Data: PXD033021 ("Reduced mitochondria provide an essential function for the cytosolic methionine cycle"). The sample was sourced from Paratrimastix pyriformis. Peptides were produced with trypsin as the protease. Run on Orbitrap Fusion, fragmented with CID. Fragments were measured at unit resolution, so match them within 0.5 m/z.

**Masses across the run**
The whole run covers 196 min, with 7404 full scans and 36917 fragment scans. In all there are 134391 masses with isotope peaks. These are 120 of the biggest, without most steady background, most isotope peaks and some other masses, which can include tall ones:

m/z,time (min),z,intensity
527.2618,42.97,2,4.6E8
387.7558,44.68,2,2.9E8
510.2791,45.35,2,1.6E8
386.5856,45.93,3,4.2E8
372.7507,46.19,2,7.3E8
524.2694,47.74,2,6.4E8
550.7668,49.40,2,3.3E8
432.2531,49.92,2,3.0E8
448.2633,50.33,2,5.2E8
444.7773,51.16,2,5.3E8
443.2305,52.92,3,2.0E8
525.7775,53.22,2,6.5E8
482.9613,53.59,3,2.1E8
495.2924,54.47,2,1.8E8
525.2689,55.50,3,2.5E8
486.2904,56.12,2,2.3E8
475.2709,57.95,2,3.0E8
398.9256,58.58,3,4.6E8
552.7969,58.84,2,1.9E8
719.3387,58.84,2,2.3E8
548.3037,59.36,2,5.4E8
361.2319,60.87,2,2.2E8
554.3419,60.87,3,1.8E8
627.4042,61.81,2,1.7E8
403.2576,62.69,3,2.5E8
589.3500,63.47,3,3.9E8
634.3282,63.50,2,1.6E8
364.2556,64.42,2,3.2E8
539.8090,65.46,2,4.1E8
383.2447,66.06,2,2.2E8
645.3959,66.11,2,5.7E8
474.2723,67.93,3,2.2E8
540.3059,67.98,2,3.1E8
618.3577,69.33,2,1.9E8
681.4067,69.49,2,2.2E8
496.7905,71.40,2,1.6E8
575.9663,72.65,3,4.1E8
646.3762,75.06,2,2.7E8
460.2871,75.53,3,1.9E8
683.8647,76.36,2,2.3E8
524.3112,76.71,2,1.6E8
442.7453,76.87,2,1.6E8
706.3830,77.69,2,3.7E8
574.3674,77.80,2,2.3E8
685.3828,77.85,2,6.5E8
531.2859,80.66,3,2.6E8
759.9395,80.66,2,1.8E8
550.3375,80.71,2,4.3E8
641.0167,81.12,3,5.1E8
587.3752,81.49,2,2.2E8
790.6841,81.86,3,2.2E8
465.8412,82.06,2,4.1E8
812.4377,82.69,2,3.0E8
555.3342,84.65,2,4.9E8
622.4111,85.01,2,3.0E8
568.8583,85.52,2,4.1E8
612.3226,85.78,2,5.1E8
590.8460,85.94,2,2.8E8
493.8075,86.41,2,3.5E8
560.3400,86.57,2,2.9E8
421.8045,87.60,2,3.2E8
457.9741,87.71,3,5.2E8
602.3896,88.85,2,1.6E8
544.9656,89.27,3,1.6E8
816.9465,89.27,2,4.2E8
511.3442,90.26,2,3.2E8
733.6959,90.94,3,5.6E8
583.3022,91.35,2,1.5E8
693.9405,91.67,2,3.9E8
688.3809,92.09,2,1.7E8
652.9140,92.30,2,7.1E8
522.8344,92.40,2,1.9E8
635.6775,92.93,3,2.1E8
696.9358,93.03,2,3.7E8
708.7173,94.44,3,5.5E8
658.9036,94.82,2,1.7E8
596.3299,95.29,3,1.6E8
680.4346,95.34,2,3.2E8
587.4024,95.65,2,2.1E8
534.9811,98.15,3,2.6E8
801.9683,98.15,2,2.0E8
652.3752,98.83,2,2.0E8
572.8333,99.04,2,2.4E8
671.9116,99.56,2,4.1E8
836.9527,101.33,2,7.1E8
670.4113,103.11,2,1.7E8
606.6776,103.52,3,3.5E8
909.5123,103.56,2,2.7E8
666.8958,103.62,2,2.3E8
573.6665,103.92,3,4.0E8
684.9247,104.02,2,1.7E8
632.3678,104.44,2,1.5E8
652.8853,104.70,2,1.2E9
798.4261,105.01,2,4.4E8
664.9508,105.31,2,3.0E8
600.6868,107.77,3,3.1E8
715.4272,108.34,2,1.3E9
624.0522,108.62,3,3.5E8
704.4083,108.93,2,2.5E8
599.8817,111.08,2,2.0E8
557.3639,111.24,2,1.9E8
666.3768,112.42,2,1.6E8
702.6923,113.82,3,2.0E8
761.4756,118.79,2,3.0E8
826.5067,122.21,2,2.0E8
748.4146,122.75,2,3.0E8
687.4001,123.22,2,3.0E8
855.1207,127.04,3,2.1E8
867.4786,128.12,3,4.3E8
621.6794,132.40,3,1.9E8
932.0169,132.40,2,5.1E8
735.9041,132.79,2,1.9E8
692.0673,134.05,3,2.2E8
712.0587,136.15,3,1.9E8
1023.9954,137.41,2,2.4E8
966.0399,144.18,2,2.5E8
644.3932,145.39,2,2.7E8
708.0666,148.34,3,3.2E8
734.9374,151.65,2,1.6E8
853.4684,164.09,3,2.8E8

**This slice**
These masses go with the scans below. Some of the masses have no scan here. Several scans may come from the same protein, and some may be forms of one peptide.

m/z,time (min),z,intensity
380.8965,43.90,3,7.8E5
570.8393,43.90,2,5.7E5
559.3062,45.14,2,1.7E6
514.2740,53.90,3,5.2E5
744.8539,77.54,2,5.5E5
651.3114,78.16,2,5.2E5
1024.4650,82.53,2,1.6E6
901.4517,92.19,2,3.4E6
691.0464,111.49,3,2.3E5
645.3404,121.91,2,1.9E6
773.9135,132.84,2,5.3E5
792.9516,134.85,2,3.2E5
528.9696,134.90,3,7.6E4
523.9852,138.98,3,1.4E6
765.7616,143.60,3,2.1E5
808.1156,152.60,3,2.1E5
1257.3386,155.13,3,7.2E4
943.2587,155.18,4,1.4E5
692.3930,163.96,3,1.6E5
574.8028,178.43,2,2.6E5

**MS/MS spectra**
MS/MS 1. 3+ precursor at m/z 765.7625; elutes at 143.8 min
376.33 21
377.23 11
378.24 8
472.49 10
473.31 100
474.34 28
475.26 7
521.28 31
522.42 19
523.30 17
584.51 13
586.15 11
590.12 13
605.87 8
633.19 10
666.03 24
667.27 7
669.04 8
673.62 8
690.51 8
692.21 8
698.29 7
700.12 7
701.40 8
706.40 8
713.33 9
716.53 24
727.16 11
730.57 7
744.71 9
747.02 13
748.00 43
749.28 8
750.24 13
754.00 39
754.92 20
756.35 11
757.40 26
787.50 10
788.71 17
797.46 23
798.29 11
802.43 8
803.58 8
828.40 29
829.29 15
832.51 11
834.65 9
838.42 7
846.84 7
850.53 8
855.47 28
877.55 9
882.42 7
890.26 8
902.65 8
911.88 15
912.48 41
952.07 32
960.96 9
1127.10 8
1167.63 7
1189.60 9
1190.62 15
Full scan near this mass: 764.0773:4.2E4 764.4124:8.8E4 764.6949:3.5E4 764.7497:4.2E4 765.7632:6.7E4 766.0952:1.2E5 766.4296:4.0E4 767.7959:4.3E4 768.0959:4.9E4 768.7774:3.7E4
Ions assigned: 376.33 [y_1], 473.31 [y_2], 701.40 [y_4], 802.43 [y_5], 952.07 [y_15^2], 521.28 [b_3], 828.40 [b_6], 1167.63 [b_9], 584.51 [b_9^2], 666.03 [b_10^2], 855.47 [b_13^2], 911.88 [b_14^2], 960.96 [b_15^2], 474.34 [y_2 iso1], 829.29 [b_6 iso1]
Likeliest peptide: (tmt)-YGAPPLPLEYYTDLPK(tmt)
P(correct): 0.99
Other candidates: none close
Source protein: GPN-loop GTPase 2 (PAPYR_3881, A0ABQ8UQ39)

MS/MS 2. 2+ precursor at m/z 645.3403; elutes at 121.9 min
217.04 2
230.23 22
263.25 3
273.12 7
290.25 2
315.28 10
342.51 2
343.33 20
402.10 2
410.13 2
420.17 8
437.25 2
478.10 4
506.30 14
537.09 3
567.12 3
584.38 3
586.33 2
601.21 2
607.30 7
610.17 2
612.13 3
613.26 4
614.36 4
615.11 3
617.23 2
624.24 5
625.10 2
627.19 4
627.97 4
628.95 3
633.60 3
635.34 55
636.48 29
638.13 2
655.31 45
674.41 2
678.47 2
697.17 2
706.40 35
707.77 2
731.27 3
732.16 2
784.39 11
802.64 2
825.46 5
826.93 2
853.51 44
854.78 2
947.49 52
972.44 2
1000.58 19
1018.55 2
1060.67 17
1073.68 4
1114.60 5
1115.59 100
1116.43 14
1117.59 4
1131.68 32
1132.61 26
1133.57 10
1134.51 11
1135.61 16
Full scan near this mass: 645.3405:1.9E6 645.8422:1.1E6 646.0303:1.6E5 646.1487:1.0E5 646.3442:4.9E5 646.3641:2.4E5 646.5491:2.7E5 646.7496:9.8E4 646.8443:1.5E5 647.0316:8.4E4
Ions assigned: 290.25 [y_2], 437.25 [y_3], 584.38 [y_4], 655.31 [y_5], 784.39 [y_6], 947.49 [y_7], 343.33 [b_1], 506.30 [b_2], 635.34 [b_3], 706.40 [b_4], 853.51 [b_5], 1000.58 [b_6], 1115.59 [b_7], 273.12 [y_2-17], 420.17 [y_3-17], 315.28 [a_1], 607.30 [a_3], 825.46 [a_5], 1116.43 [b_7 iso1]
Likeliest peptide: (tmt)-LYEAFFDR
P(correct): 0.99
Other candidates: none close
Source protein: Uncharacterized protein (PAPYR_5597, A0ABQ8UHE3)

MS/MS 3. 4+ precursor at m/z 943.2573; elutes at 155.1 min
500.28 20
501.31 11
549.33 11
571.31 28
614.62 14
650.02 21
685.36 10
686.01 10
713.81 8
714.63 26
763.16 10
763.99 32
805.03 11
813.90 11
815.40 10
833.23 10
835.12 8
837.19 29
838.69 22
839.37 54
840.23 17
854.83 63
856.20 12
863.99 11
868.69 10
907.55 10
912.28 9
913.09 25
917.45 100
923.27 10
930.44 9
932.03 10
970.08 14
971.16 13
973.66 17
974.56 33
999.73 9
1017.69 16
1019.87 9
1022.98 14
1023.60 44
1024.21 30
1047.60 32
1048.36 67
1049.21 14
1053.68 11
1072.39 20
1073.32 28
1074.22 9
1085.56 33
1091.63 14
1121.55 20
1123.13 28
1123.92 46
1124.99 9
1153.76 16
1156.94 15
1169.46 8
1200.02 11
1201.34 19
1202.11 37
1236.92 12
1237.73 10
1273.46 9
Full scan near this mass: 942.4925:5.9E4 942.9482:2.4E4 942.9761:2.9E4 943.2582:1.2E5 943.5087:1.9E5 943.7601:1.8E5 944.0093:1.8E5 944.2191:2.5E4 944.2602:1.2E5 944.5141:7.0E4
Ions assigned: 500.28 [y_4], 917.45 [y_16^2], 973.66 [y_17^2], 1022.98 [y_18^2], 1123.13 [y_20^2], 1201.34 [y_22^2], 571.31 [b_3], 815.40 [b_5], 930.44 [b_6], 1017.69 [b_7], 913.09 [b_16^2], 1047.60 [b_18^2]
Likeliest peptide: (tmt)-EVIPFDSPLAAGVTVVIRPNSPTGDFM(ox)TLPEVR
P(correct): 0.90
Other candidates: none close
Source protein: Histidinol-phosphate aminotransferase (PAPYR_5272, A0ABQ8UK18)

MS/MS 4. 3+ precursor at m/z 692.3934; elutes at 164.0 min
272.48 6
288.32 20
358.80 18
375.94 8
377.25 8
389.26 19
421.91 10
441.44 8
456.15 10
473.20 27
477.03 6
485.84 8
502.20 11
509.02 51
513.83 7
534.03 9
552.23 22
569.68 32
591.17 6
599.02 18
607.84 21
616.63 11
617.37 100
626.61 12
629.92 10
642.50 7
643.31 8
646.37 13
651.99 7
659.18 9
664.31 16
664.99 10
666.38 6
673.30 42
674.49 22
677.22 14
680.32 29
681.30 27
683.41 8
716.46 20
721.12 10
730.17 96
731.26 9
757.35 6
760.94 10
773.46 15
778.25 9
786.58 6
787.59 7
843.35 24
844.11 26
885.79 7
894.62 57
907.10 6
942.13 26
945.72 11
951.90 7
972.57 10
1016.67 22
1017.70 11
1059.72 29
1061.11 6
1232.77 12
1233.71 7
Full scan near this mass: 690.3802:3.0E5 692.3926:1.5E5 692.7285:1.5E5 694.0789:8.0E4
Ions assigned: 288.32 [y_2], 389.26 [y_3], 502.20 [y_4], 617.37 [y_5], 843.35 [y_7], 972.57 [y_8], 1059.72 [y_9], 651.99 [y_12^2], 680.32 [y_13^2], 569.68 [b_3], 716.46 [b_4], 773.46 [b_5], 945.72 [b_7], 1016.67 [b_8], 509.02 [b_8^2], 552.23 [b_9^2], 1232.77 [b_10], 673.30 [b_11^2], 730.17 [b_12^2], 787.59 [b_13^2], 844.11 [b_14^2], 894.62 [b_15^2], 607.84 [b_10-18^2], 721.12 [b_12-18^2], 942.13 [b_16-18^2], 1017.70 [b_8 iso1], 1233.71 [b_10 iso1]
Likeliest peptide: (tmt)-LILM(ox)GN(deam)GASELIDLTIR
P(correct): 0.95
Other candidates: none close
Source protein: Histidinol-phosphate aminotransferase (PAPYR_5272, A0ABQ8UK18)

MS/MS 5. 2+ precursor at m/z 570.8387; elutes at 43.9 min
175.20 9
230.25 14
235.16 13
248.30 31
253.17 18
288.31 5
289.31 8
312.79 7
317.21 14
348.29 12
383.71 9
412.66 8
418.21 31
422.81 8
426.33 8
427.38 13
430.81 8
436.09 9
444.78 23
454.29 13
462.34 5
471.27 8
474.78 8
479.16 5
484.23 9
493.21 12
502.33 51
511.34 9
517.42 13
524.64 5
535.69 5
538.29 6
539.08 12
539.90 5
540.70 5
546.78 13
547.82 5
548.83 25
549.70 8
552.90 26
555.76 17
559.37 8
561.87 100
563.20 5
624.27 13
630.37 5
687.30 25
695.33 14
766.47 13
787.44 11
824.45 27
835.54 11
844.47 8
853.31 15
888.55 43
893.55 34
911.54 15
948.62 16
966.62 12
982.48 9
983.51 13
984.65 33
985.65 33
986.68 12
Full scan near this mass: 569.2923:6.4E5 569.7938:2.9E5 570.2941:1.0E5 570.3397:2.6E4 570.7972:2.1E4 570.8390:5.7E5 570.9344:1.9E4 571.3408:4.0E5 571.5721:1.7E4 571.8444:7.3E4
Ions assigned: 175.20 [y_1], 288.31 [y_2], 517.42 [y_5], 630.37 [y_6], 687.30 [y_7], 824.45 [y_8], 412.66 [y_8^2], 317.21 [b_1], 454.29 [b_2], 511.34 [b_3], 624.27 [b_4], 312.79 [b_4^2], 695.33 [b_5], 766.47 [b_6], 853.31 [b_7], 966.62 [b_8], 436.09 [b_2-18], 493.21 [b_3-18], 835.54 [b_7-18], 948.62 [b_8-18], 289.31 [a_1], 426.33 [a_2], 561.87 [precursor-18^2]
Likeliest peptide: (tmt)-SHGLAASLR
P(correct): 0.99
Other candidates: none close
Source protein: Histidinol-phosphate aminotransferase (PAPYR_5272, A0ABQ8UK18)

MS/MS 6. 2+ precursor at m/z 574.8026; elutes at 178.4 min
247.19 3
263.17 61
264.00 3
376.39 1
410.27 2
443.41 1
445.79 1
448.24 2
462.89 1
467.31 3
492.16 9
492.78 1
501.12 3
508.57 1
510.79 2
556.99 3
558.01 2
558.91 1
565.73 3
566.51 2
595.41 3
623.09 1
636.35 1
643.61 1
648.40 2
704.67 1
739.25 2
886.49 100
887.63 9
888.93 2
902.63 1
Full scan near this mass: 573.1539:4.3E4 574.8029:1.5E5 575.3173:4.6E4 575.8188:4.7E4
Ions assigned: 263.17 [y_2], 410.27 [y_3], 467.31 [y_4], 595.41 [b_3], 886.49 [b_6], 565.73 [precursor-18^2], 887.63 [b_6 iso1]
Likeliest peptide: (tmt)-FAFSGFPF
P(correct): 0.99
Other candidates: none close
Source protein: HECT-type E3 ubiquitin transferase (PAPYR_6785, A0ABQ8ULL0)

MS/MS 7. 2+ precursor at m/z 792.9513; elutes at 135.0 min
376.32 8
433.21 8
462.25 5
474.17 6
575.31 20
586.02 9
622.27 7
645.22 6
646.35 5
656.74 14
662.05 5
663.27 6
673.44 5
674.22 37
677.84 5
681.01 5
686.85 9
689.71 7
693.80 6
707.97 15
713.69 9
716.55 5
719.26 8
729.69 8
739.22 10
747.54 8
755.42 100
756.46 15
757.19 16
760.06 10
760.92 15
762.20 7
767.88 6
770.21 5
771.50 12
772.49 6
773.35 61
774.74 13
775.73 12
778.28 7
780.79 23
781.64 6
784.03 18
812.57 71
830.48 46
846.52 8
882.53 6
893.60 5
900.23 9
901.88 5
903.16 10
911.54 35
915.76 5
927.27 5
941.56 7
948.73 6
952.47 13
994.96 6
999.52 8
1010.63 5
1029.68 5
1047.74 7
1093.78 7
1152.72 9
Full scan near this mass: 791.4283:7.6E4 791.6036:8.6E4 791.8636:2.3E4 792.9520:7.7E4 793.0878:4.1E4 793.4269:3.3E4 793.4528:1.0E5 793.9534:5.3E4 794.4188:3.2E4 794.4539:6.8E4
Ions assigned: 376.32 [y_1], 433.21 [y_2], 755.42 [y_6], 812.57 [y_7], 911.54 [y_8], 1010.63 [y_9], 462.25 [b_4], 575.31 [b_5], 674.22 [b_6], 773.35 [b_7], 830.48 [b_8], 1152.72 [b_12], 784.03 [precursor-18^2], 756.46 [y_6 iso1]
Likeliest peptide: (ac)-SFGQLVVGPPGAGK(tmt)
P(correct): 0.98
Other candidates: none close
Source protein: GPN-loop GTPase 2 (PAPYR_3881, A0ABQ8UQ39)

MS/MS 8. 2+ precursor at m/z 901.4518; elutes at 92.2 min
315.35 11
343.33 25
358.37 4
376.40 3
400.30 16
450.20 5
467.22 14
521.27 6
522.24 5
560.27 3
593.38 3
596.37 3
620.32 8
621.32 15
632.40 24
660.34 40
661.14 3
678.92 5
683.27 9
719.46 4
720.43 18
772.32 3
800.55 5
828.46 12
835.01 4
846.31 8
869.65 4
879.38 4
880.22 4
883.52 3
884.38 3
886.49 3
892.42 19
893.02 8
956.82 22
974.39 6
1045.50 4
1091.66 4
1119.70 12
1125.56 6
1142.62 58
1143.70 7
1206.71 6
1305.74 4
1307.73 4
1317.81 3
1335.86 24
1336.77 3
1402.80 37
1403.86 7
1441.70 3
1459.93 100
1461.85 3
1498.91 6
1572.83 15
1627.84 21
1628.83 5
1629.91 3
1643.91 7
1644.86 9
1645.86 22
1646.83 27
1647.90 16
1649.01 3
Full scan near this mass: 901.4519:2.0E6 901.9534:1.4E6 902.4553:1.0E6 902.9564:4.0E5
Ions assigned: 467.22 [y_3], 596.37 [y_4], 683.27 [y_5], 846.31 [y_6], 974.39 [y_7], 1045.50 [y_8], 1142.62 [y_9], 1305.74 [y_10], 1402.80 [y_11], 1459.93 [y_12], 343.33 [b_1], 400.30 [b_2], 660.34 [b_4], 828.46 [b_6], 956.82 [b_7], 1119.70 [b_8], 1206.71 [b_9], 1335.86 [b_10], 1498.91 [b_11], 1627.84 [b_12], 450.20 [y_3-17], 1125.56 [y_9-17], 1441.70 [y_12-18], 1317.81 [b_10-18], 315.35 [a_1], 632.40 [a_4], 800.55 [a_6], 1091.66 [a_8], 1307.73 [a_10], 892.42 [precursor-18^2], 661.14 [b_4 iso1], 1143.70 [y_9 iso1], 1336.77 [b_10 iso1], 1403.86 [y_11 iso1], 1628.83 [b_12 iso1]
Likeliest peptide: (tmt)-LGPYPAQYSEYER
P(correct): 0.99
Other candidates: none close
Source protein: Histidinol-phosphate aminotransferase (PAPYR_5272, A0ABQ8UK18)

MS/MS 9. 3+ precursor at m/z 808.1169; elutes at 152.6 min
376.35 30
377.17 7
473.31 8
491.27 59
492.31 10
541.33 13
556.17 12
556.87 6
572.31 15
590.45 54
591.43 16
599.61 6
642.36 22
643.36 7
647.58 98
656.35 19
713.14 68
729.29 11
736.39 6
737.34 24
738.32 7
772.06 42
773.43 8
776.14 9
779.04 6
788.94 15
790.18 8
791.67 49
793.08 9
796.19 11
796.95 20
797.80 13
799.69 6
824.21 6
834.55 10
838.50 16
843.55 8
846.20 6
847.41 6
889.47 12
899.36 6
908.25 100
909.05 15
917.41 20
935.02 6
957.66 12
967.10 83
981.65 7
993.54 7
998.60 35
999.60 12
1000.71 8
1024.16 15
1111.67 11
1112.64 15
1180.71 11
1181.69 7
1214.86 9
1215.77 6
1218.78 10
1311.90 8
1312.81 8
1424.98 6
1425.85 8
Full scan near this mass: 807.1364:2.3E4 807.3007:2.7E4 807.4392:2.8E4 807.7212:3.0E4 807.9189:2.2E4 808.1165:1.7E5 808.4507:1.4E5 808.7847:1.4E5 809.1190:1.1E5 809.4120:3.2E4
Ions assigned: none made
Likeliest peptide: no reliable match

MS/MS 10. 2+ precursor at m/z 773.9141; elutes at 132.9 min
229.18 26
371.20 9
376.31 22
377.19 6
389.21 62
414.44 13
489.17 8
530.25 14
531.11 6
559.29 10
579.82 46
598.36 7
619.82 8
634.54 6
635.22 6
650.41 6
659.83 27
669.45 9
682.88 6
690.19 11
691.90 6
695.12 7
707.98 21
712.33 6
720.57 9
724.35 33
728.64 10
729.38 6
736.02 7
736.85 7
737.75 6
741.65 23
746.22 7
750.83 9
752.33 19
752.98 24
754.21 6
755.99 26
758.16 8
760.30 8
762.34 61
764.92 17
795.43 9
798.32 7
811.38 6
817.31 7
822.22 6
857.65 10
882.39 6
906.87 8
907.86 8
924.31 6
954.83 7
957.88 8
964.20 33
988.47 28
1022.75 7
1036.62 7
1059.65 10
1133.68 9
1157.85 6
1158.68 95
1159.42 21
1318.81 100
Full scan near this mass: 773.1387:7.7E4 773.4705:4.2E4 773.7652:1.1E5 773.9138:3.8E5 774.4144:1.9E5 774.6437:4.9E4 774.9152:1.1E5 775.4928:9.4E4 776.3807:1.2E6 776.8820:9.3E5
Ions assigned: 229.18 [y_2], 389.21 [y_3], 559.29 [y_5], 690.19 [y_6], 1036.62 [y_10], 1133.68 [y_11], 414.44 [b_2], 598.36 [b_4], 669.45 [b_5], 857.65 [b_7], 988.47 [b_8], 1059.65 [b_9], 1158.68 [b_10], 1318.81 [b_11], 371.20 [y_3-18], 764.92 [precursor-18^2]
Likeliest peptide: (tmt)-ALPSASTMAVC(cam)PL
P(correct): 0.99
Other candidates: none close
Source protein: Cation Diffusion Facilitator (PAPYR_6479, A0ABQ8UFA7)

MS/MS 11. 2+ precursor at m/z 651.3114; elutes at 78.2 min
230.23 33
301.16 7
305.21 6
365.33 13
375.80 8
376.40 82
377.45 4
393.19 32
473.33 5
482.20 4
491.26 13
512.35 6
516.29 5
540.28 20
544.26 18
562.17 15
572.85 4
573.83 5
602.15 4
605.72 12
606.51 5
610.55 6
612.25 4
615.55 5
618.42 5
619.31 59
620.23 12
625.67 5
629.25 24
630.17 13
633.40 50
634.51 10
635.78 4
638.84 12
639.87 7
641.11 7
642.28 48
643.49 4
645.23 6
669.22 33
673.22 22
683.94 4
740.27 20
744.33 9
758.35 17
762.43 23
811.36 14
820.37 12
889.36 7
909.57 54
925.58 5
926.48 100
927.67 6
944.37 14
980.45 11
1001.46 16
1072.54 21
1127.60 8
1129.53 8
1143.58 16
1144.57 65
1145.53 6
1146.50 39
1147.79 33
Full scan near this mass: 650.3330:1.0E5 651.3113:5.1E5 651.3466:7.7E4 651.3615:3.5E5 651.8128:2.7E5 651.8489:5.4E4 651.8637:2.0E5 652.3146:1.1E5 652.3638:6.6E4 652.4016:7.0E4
Ions assigned: 482.20 [y_3], 629.25 [y_4], 758.35 [y_5], 944.37 [y_7], 1001.46 [y_8], 301.16 [b_1], 544.26 [b_4], 673.22 [b_5], 820.37 [b_6], 980.45 [b_7], 1127.60 [b_8], 305.21 [y_2-17], 612.25 [y_4-17], 740.27 [y_5-18], 516.29 [a_4], 645.23 [a_5], 642.28 [precursor-18^2], 630.17 [y_4 iso1]
Likeliest peptide: (tmt)-AGGEEFC(cam)FR
P(correct): 0.99
Other candidates: none close
Source protein: DUF4549 domain-containing protein (PAPYR_9468, A0ABQ8UAY0)

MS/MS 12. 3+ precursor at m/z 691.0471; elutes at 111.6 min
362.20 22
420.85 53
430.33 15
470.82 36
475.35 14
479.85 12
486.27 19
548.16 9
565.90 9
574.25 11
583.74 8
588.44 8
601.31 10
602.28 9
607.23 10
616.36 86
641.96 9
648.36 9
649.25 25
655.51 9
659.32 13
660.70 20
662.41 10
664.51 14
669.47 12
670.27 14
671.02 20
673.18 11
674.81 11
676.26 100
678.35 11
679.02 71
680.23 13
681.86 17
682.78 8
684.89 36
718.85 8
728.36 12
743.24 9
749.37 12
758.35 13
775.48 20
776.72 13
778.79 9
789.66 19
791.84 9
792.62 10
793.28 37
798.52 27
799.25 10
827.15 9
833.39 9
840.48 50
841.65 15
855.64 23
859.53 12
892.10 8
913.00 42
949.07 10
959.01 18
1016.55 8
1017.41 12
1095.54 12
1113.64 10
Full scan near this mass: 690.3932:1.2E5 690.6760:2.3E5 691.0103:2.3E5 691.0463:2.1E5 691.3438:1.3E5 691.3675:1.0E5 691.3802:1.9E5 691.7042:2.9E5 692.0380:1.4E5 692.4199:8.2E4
Ions assigned: 743.24 [y_7], 840.48 [y_8], 420.85 [y_8^2], 1113.64 [y_11], 430.33 [b_2], 588.44 [b_4], 659.32 [b_5], 758.35 [b_6], 859.53 [b_7], 565.90 [b_10^2], 616.36 [b_11^2], 949.07 [b_18^2], 841.65 [y_8 iso1]
Likeliest peptide: (tmt)-SISAAVTVDGTPPLVDSGR
P(correct): 0.99
Other candidates: none close
Source protein: Versican core protein (PAPYR_7344, A0ABQ8UJ07)

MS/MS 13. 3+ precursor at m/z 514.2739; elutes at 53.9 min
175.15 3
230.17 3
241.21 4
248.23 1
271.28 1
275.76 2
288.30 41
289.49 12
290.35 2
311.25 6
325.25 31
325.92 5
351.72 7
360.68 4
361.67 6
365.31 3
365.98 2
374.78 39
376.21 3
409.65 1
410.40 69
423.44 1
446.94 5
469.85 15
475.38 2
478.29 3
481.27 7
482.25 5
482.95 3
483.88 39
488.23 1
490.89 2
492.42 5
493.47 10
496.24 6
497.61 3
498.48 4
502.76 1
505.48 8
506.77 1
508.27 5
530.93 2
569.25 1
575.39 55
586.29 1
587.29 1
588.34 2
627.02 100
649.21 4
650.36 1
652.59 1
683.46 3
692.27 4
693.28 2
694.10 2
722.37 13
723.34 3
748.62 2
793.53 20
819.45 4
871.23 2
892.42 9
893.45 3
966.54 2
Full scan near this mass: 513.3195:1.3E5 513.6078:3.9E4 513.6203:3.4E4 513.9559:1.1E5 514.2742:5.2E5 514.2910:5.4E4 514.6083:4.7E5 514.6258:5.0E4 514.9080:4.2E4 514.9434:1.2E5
Ions assigned: 175.15 [y_1], 478.29 [y_4], 575.39 [y_5], 288.30 [y_5^2], 722.37 [y_6], 361.67 [y_6^2], 793.53 [y_7], 892.42 [y_8], 446.94 [y_8^2], 481.27 [b_2], 241.21 [b_2^2], 649.21 [b_4], 325.25 [b_4^2], 748.62 [b_5], 374.78 [b_5^2], 819.45 [b_6], 410.40 [b_6^2], 966.54 [b_7], 483.88 [b_7^2], 650.36 [b_4 iso1], 723.34 [y_6 iso1], 893.45 [y_8 iso1]
Likeliest peptide: (tmt)-HNPAVAFPSSER
P(correct): 0.99
Other candidates: none close
Source protein: Uncharacterized protein (PAPYR_5597, A0ABQ8UHE3)

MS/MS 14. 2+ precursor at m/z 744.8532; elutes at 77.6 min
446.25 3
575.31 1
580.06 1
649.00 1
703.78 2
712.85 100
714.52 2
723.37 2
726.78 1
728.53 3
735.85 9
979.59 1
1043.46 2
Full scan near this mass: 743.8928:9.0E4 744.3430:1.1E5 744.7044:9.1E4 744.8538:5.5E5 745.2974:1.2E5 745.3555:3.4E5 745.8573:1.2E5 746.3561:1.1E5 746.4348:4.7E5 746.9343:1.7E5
Ions assigned: 1043.46 [y_8], 446.25 [b_2], 575.31 [b_3], 735.85 [precursor-18^2]
Likeliest peptide: (tmt)-TDEM(ox)SYGWVR
P(correct): 0.90
Other candidates: none close
Source protein: Cation Diffusion Facilitator (PAPYR_6479, A0ABQ8UFA7)

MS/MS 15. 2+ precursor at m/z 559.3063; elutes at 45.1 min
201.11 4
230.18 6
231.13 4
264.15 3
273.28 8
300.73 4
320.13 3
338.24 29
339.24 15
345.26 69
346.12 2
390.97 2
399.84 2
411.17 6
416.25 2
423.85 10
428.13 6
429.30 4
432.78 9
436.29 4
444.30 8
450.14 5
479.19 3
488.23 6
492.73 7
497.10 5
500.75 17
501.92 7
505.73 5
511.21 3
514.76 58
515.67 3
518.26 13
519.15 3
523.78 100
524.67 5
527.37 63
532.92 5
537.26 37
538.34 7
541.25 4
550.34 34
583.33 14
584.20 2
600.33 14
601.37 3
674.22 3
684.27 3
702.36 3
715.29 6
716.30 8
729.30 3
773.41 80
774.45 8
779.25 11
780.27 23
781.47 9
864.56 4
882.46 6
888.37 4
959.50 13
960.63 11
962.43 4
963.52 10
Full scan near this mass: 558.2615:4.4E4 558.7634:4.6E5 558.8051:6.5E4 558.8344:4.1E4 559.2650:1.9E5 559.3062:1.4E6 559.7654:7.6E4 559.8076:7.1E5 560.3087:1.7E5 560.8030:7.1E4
Ions assigned: 320.13 [y_3], 518.26 [y_5], 773.41 [y_7], 345.26 [b_1], 444.30 [b_2], 600.33 [b_3], 514.76 [b_7^2], 201.11 [y_2-18], 583.33 [b_3-17], 882.46 [b_6-17], 416.25 [a_2], 550.34 [precursor-18^2], 519.15 [y_5 iso1], 584.20 [b_3-17 iso1], 601.37 [b_3 iso1], 774.45 [y_7 iso1]
Likeliest peptide: (tmt)-DVRPTTEA
P(correct): 0.85
Other candidates: anything else [0.15]
Source protein: UNC93-like protein MFSD11 (PAPYR_2705, A0ABQ8UNY1)

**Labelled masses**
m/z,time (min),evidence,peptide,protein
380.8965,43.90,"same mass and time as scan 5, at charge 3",(tmt)-SHGLAASLR,Histidinol-phosphate aminotransferase (A0ABQ8UK18)
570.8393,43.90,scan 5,(tmt)-SHGLAASLR,Histidinol-phosphate aminotransferase (A0ABQ8UK18)
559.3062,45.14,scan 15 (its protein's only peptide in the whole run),(tmt)-DVRPTTEA,UNC93-like protein MFSD11 (A0ABQ8UNY1) (rests on one peptide)
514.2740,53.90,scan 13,(tmt)-HNPAVAFPSSER,Uncharacterized protein (A0ABQ8UHE3)
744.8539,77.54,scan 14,(tmt)-TDEM(ox)SYGWVR,Cation Diffusion Facilitator (A0ABQ8UFA7)
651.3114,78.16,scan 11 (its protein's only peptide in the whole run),(tmt)-AGGEEFC(cam)FR,DUF4549 domain-containing protein (A0ABQ8UAY0) (rests on one peptide)
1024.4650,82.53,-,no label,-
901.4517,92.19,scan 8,(tmt)-LGPYPAQYSEYER,Histidinol-phosphate aminotransferase (A0ABQ8UK18)
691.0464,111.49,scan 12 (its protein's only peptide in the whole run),(tmt)-SISAAVTVDGTPPLVDSGR,Versican core protein (A0ABQ8UJ07) (rests on one peptide)
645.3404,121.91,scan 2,(tmt)-LYEAFFDR,Uncharacterized protein (A0ABQ8UHE3)
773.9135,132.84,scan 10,(tmt)-ALPSASTMAVC(cam)PL,Cation Diffusion Facilitator (A0ABQ8UFA7)
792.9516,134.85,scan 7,(ac)-SFGQLVVGPPGAGK(tmt),GPN-loop GTPase 2 (A0ABQ8UQ39)
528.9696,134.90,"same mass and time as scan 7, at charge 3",(ac)-SFGQLVVGPPGAGK(tmt),GPN-loop GTPase 2 (A0ABQ8UQ39)
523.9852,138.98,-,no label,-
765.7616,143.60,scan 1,(tmt)-YGAPPLPLEYYTDLPK(tmt),GPN-loop GTPase 2 (A0ABQ8UQ39)
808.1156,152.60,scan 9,no label,-
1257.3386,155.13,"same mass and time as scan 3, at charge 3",(tmt)-EVIPFDSPLAAGVTVVIRPNSPTGDFM(ox)TLPEVR,Histidinol-phosphate aminotransferase (A0ABQ8UK18)
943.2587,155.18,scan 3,(tmt)-EVIPFDSPLAAGVTVVIRPNSPTGDFM(ox)TLPEVR,Histidinol-phosphate aminotransferase (A0ABQ8UK18)
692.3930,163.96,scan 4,(tmt)-LILM(ox)GN(deam)GASELIDLTIR,Histidinol-phosphate aminotransferase (A0ABQ8UK18)
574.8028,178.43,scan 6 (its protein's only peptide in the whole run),(tmt)-FAFSGFPF,HECT-type E3 ubiquitin transferase (A0ABQ8ULL0) (rests on one peptide)

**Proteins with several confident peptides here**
- Scans 1 and 7: 2 peptides of GPN-loop GTPase 2 (PAPYR_3881, A0ABQ8UQ39). These scans cover residues 2-15 and 180-195 of its 395 residues.
- Scans 2 and 13: 2 peptides of Uncharacterized protein (PAPYR_5597, A0ABQ8UHE3). These scans cover residues 25-36 and 226-233 of its 460 residues.
- Scans 3, 4, 5 and 8: 4 peptides of Histidinol-phosphate aminotransferase (PAPYR_5272, A0ABQ8UK18). These scans cover residues 79-95, 103-115, 123-155 and 328-336 of its 370 residues.
- Scans 10 and 14: 2 peptides of Cation Diffusion Facilitator (PAPYR_6479, A0ABQ8UFA7). These scans cover residues 53-62 and 397-409 of its 470 residues.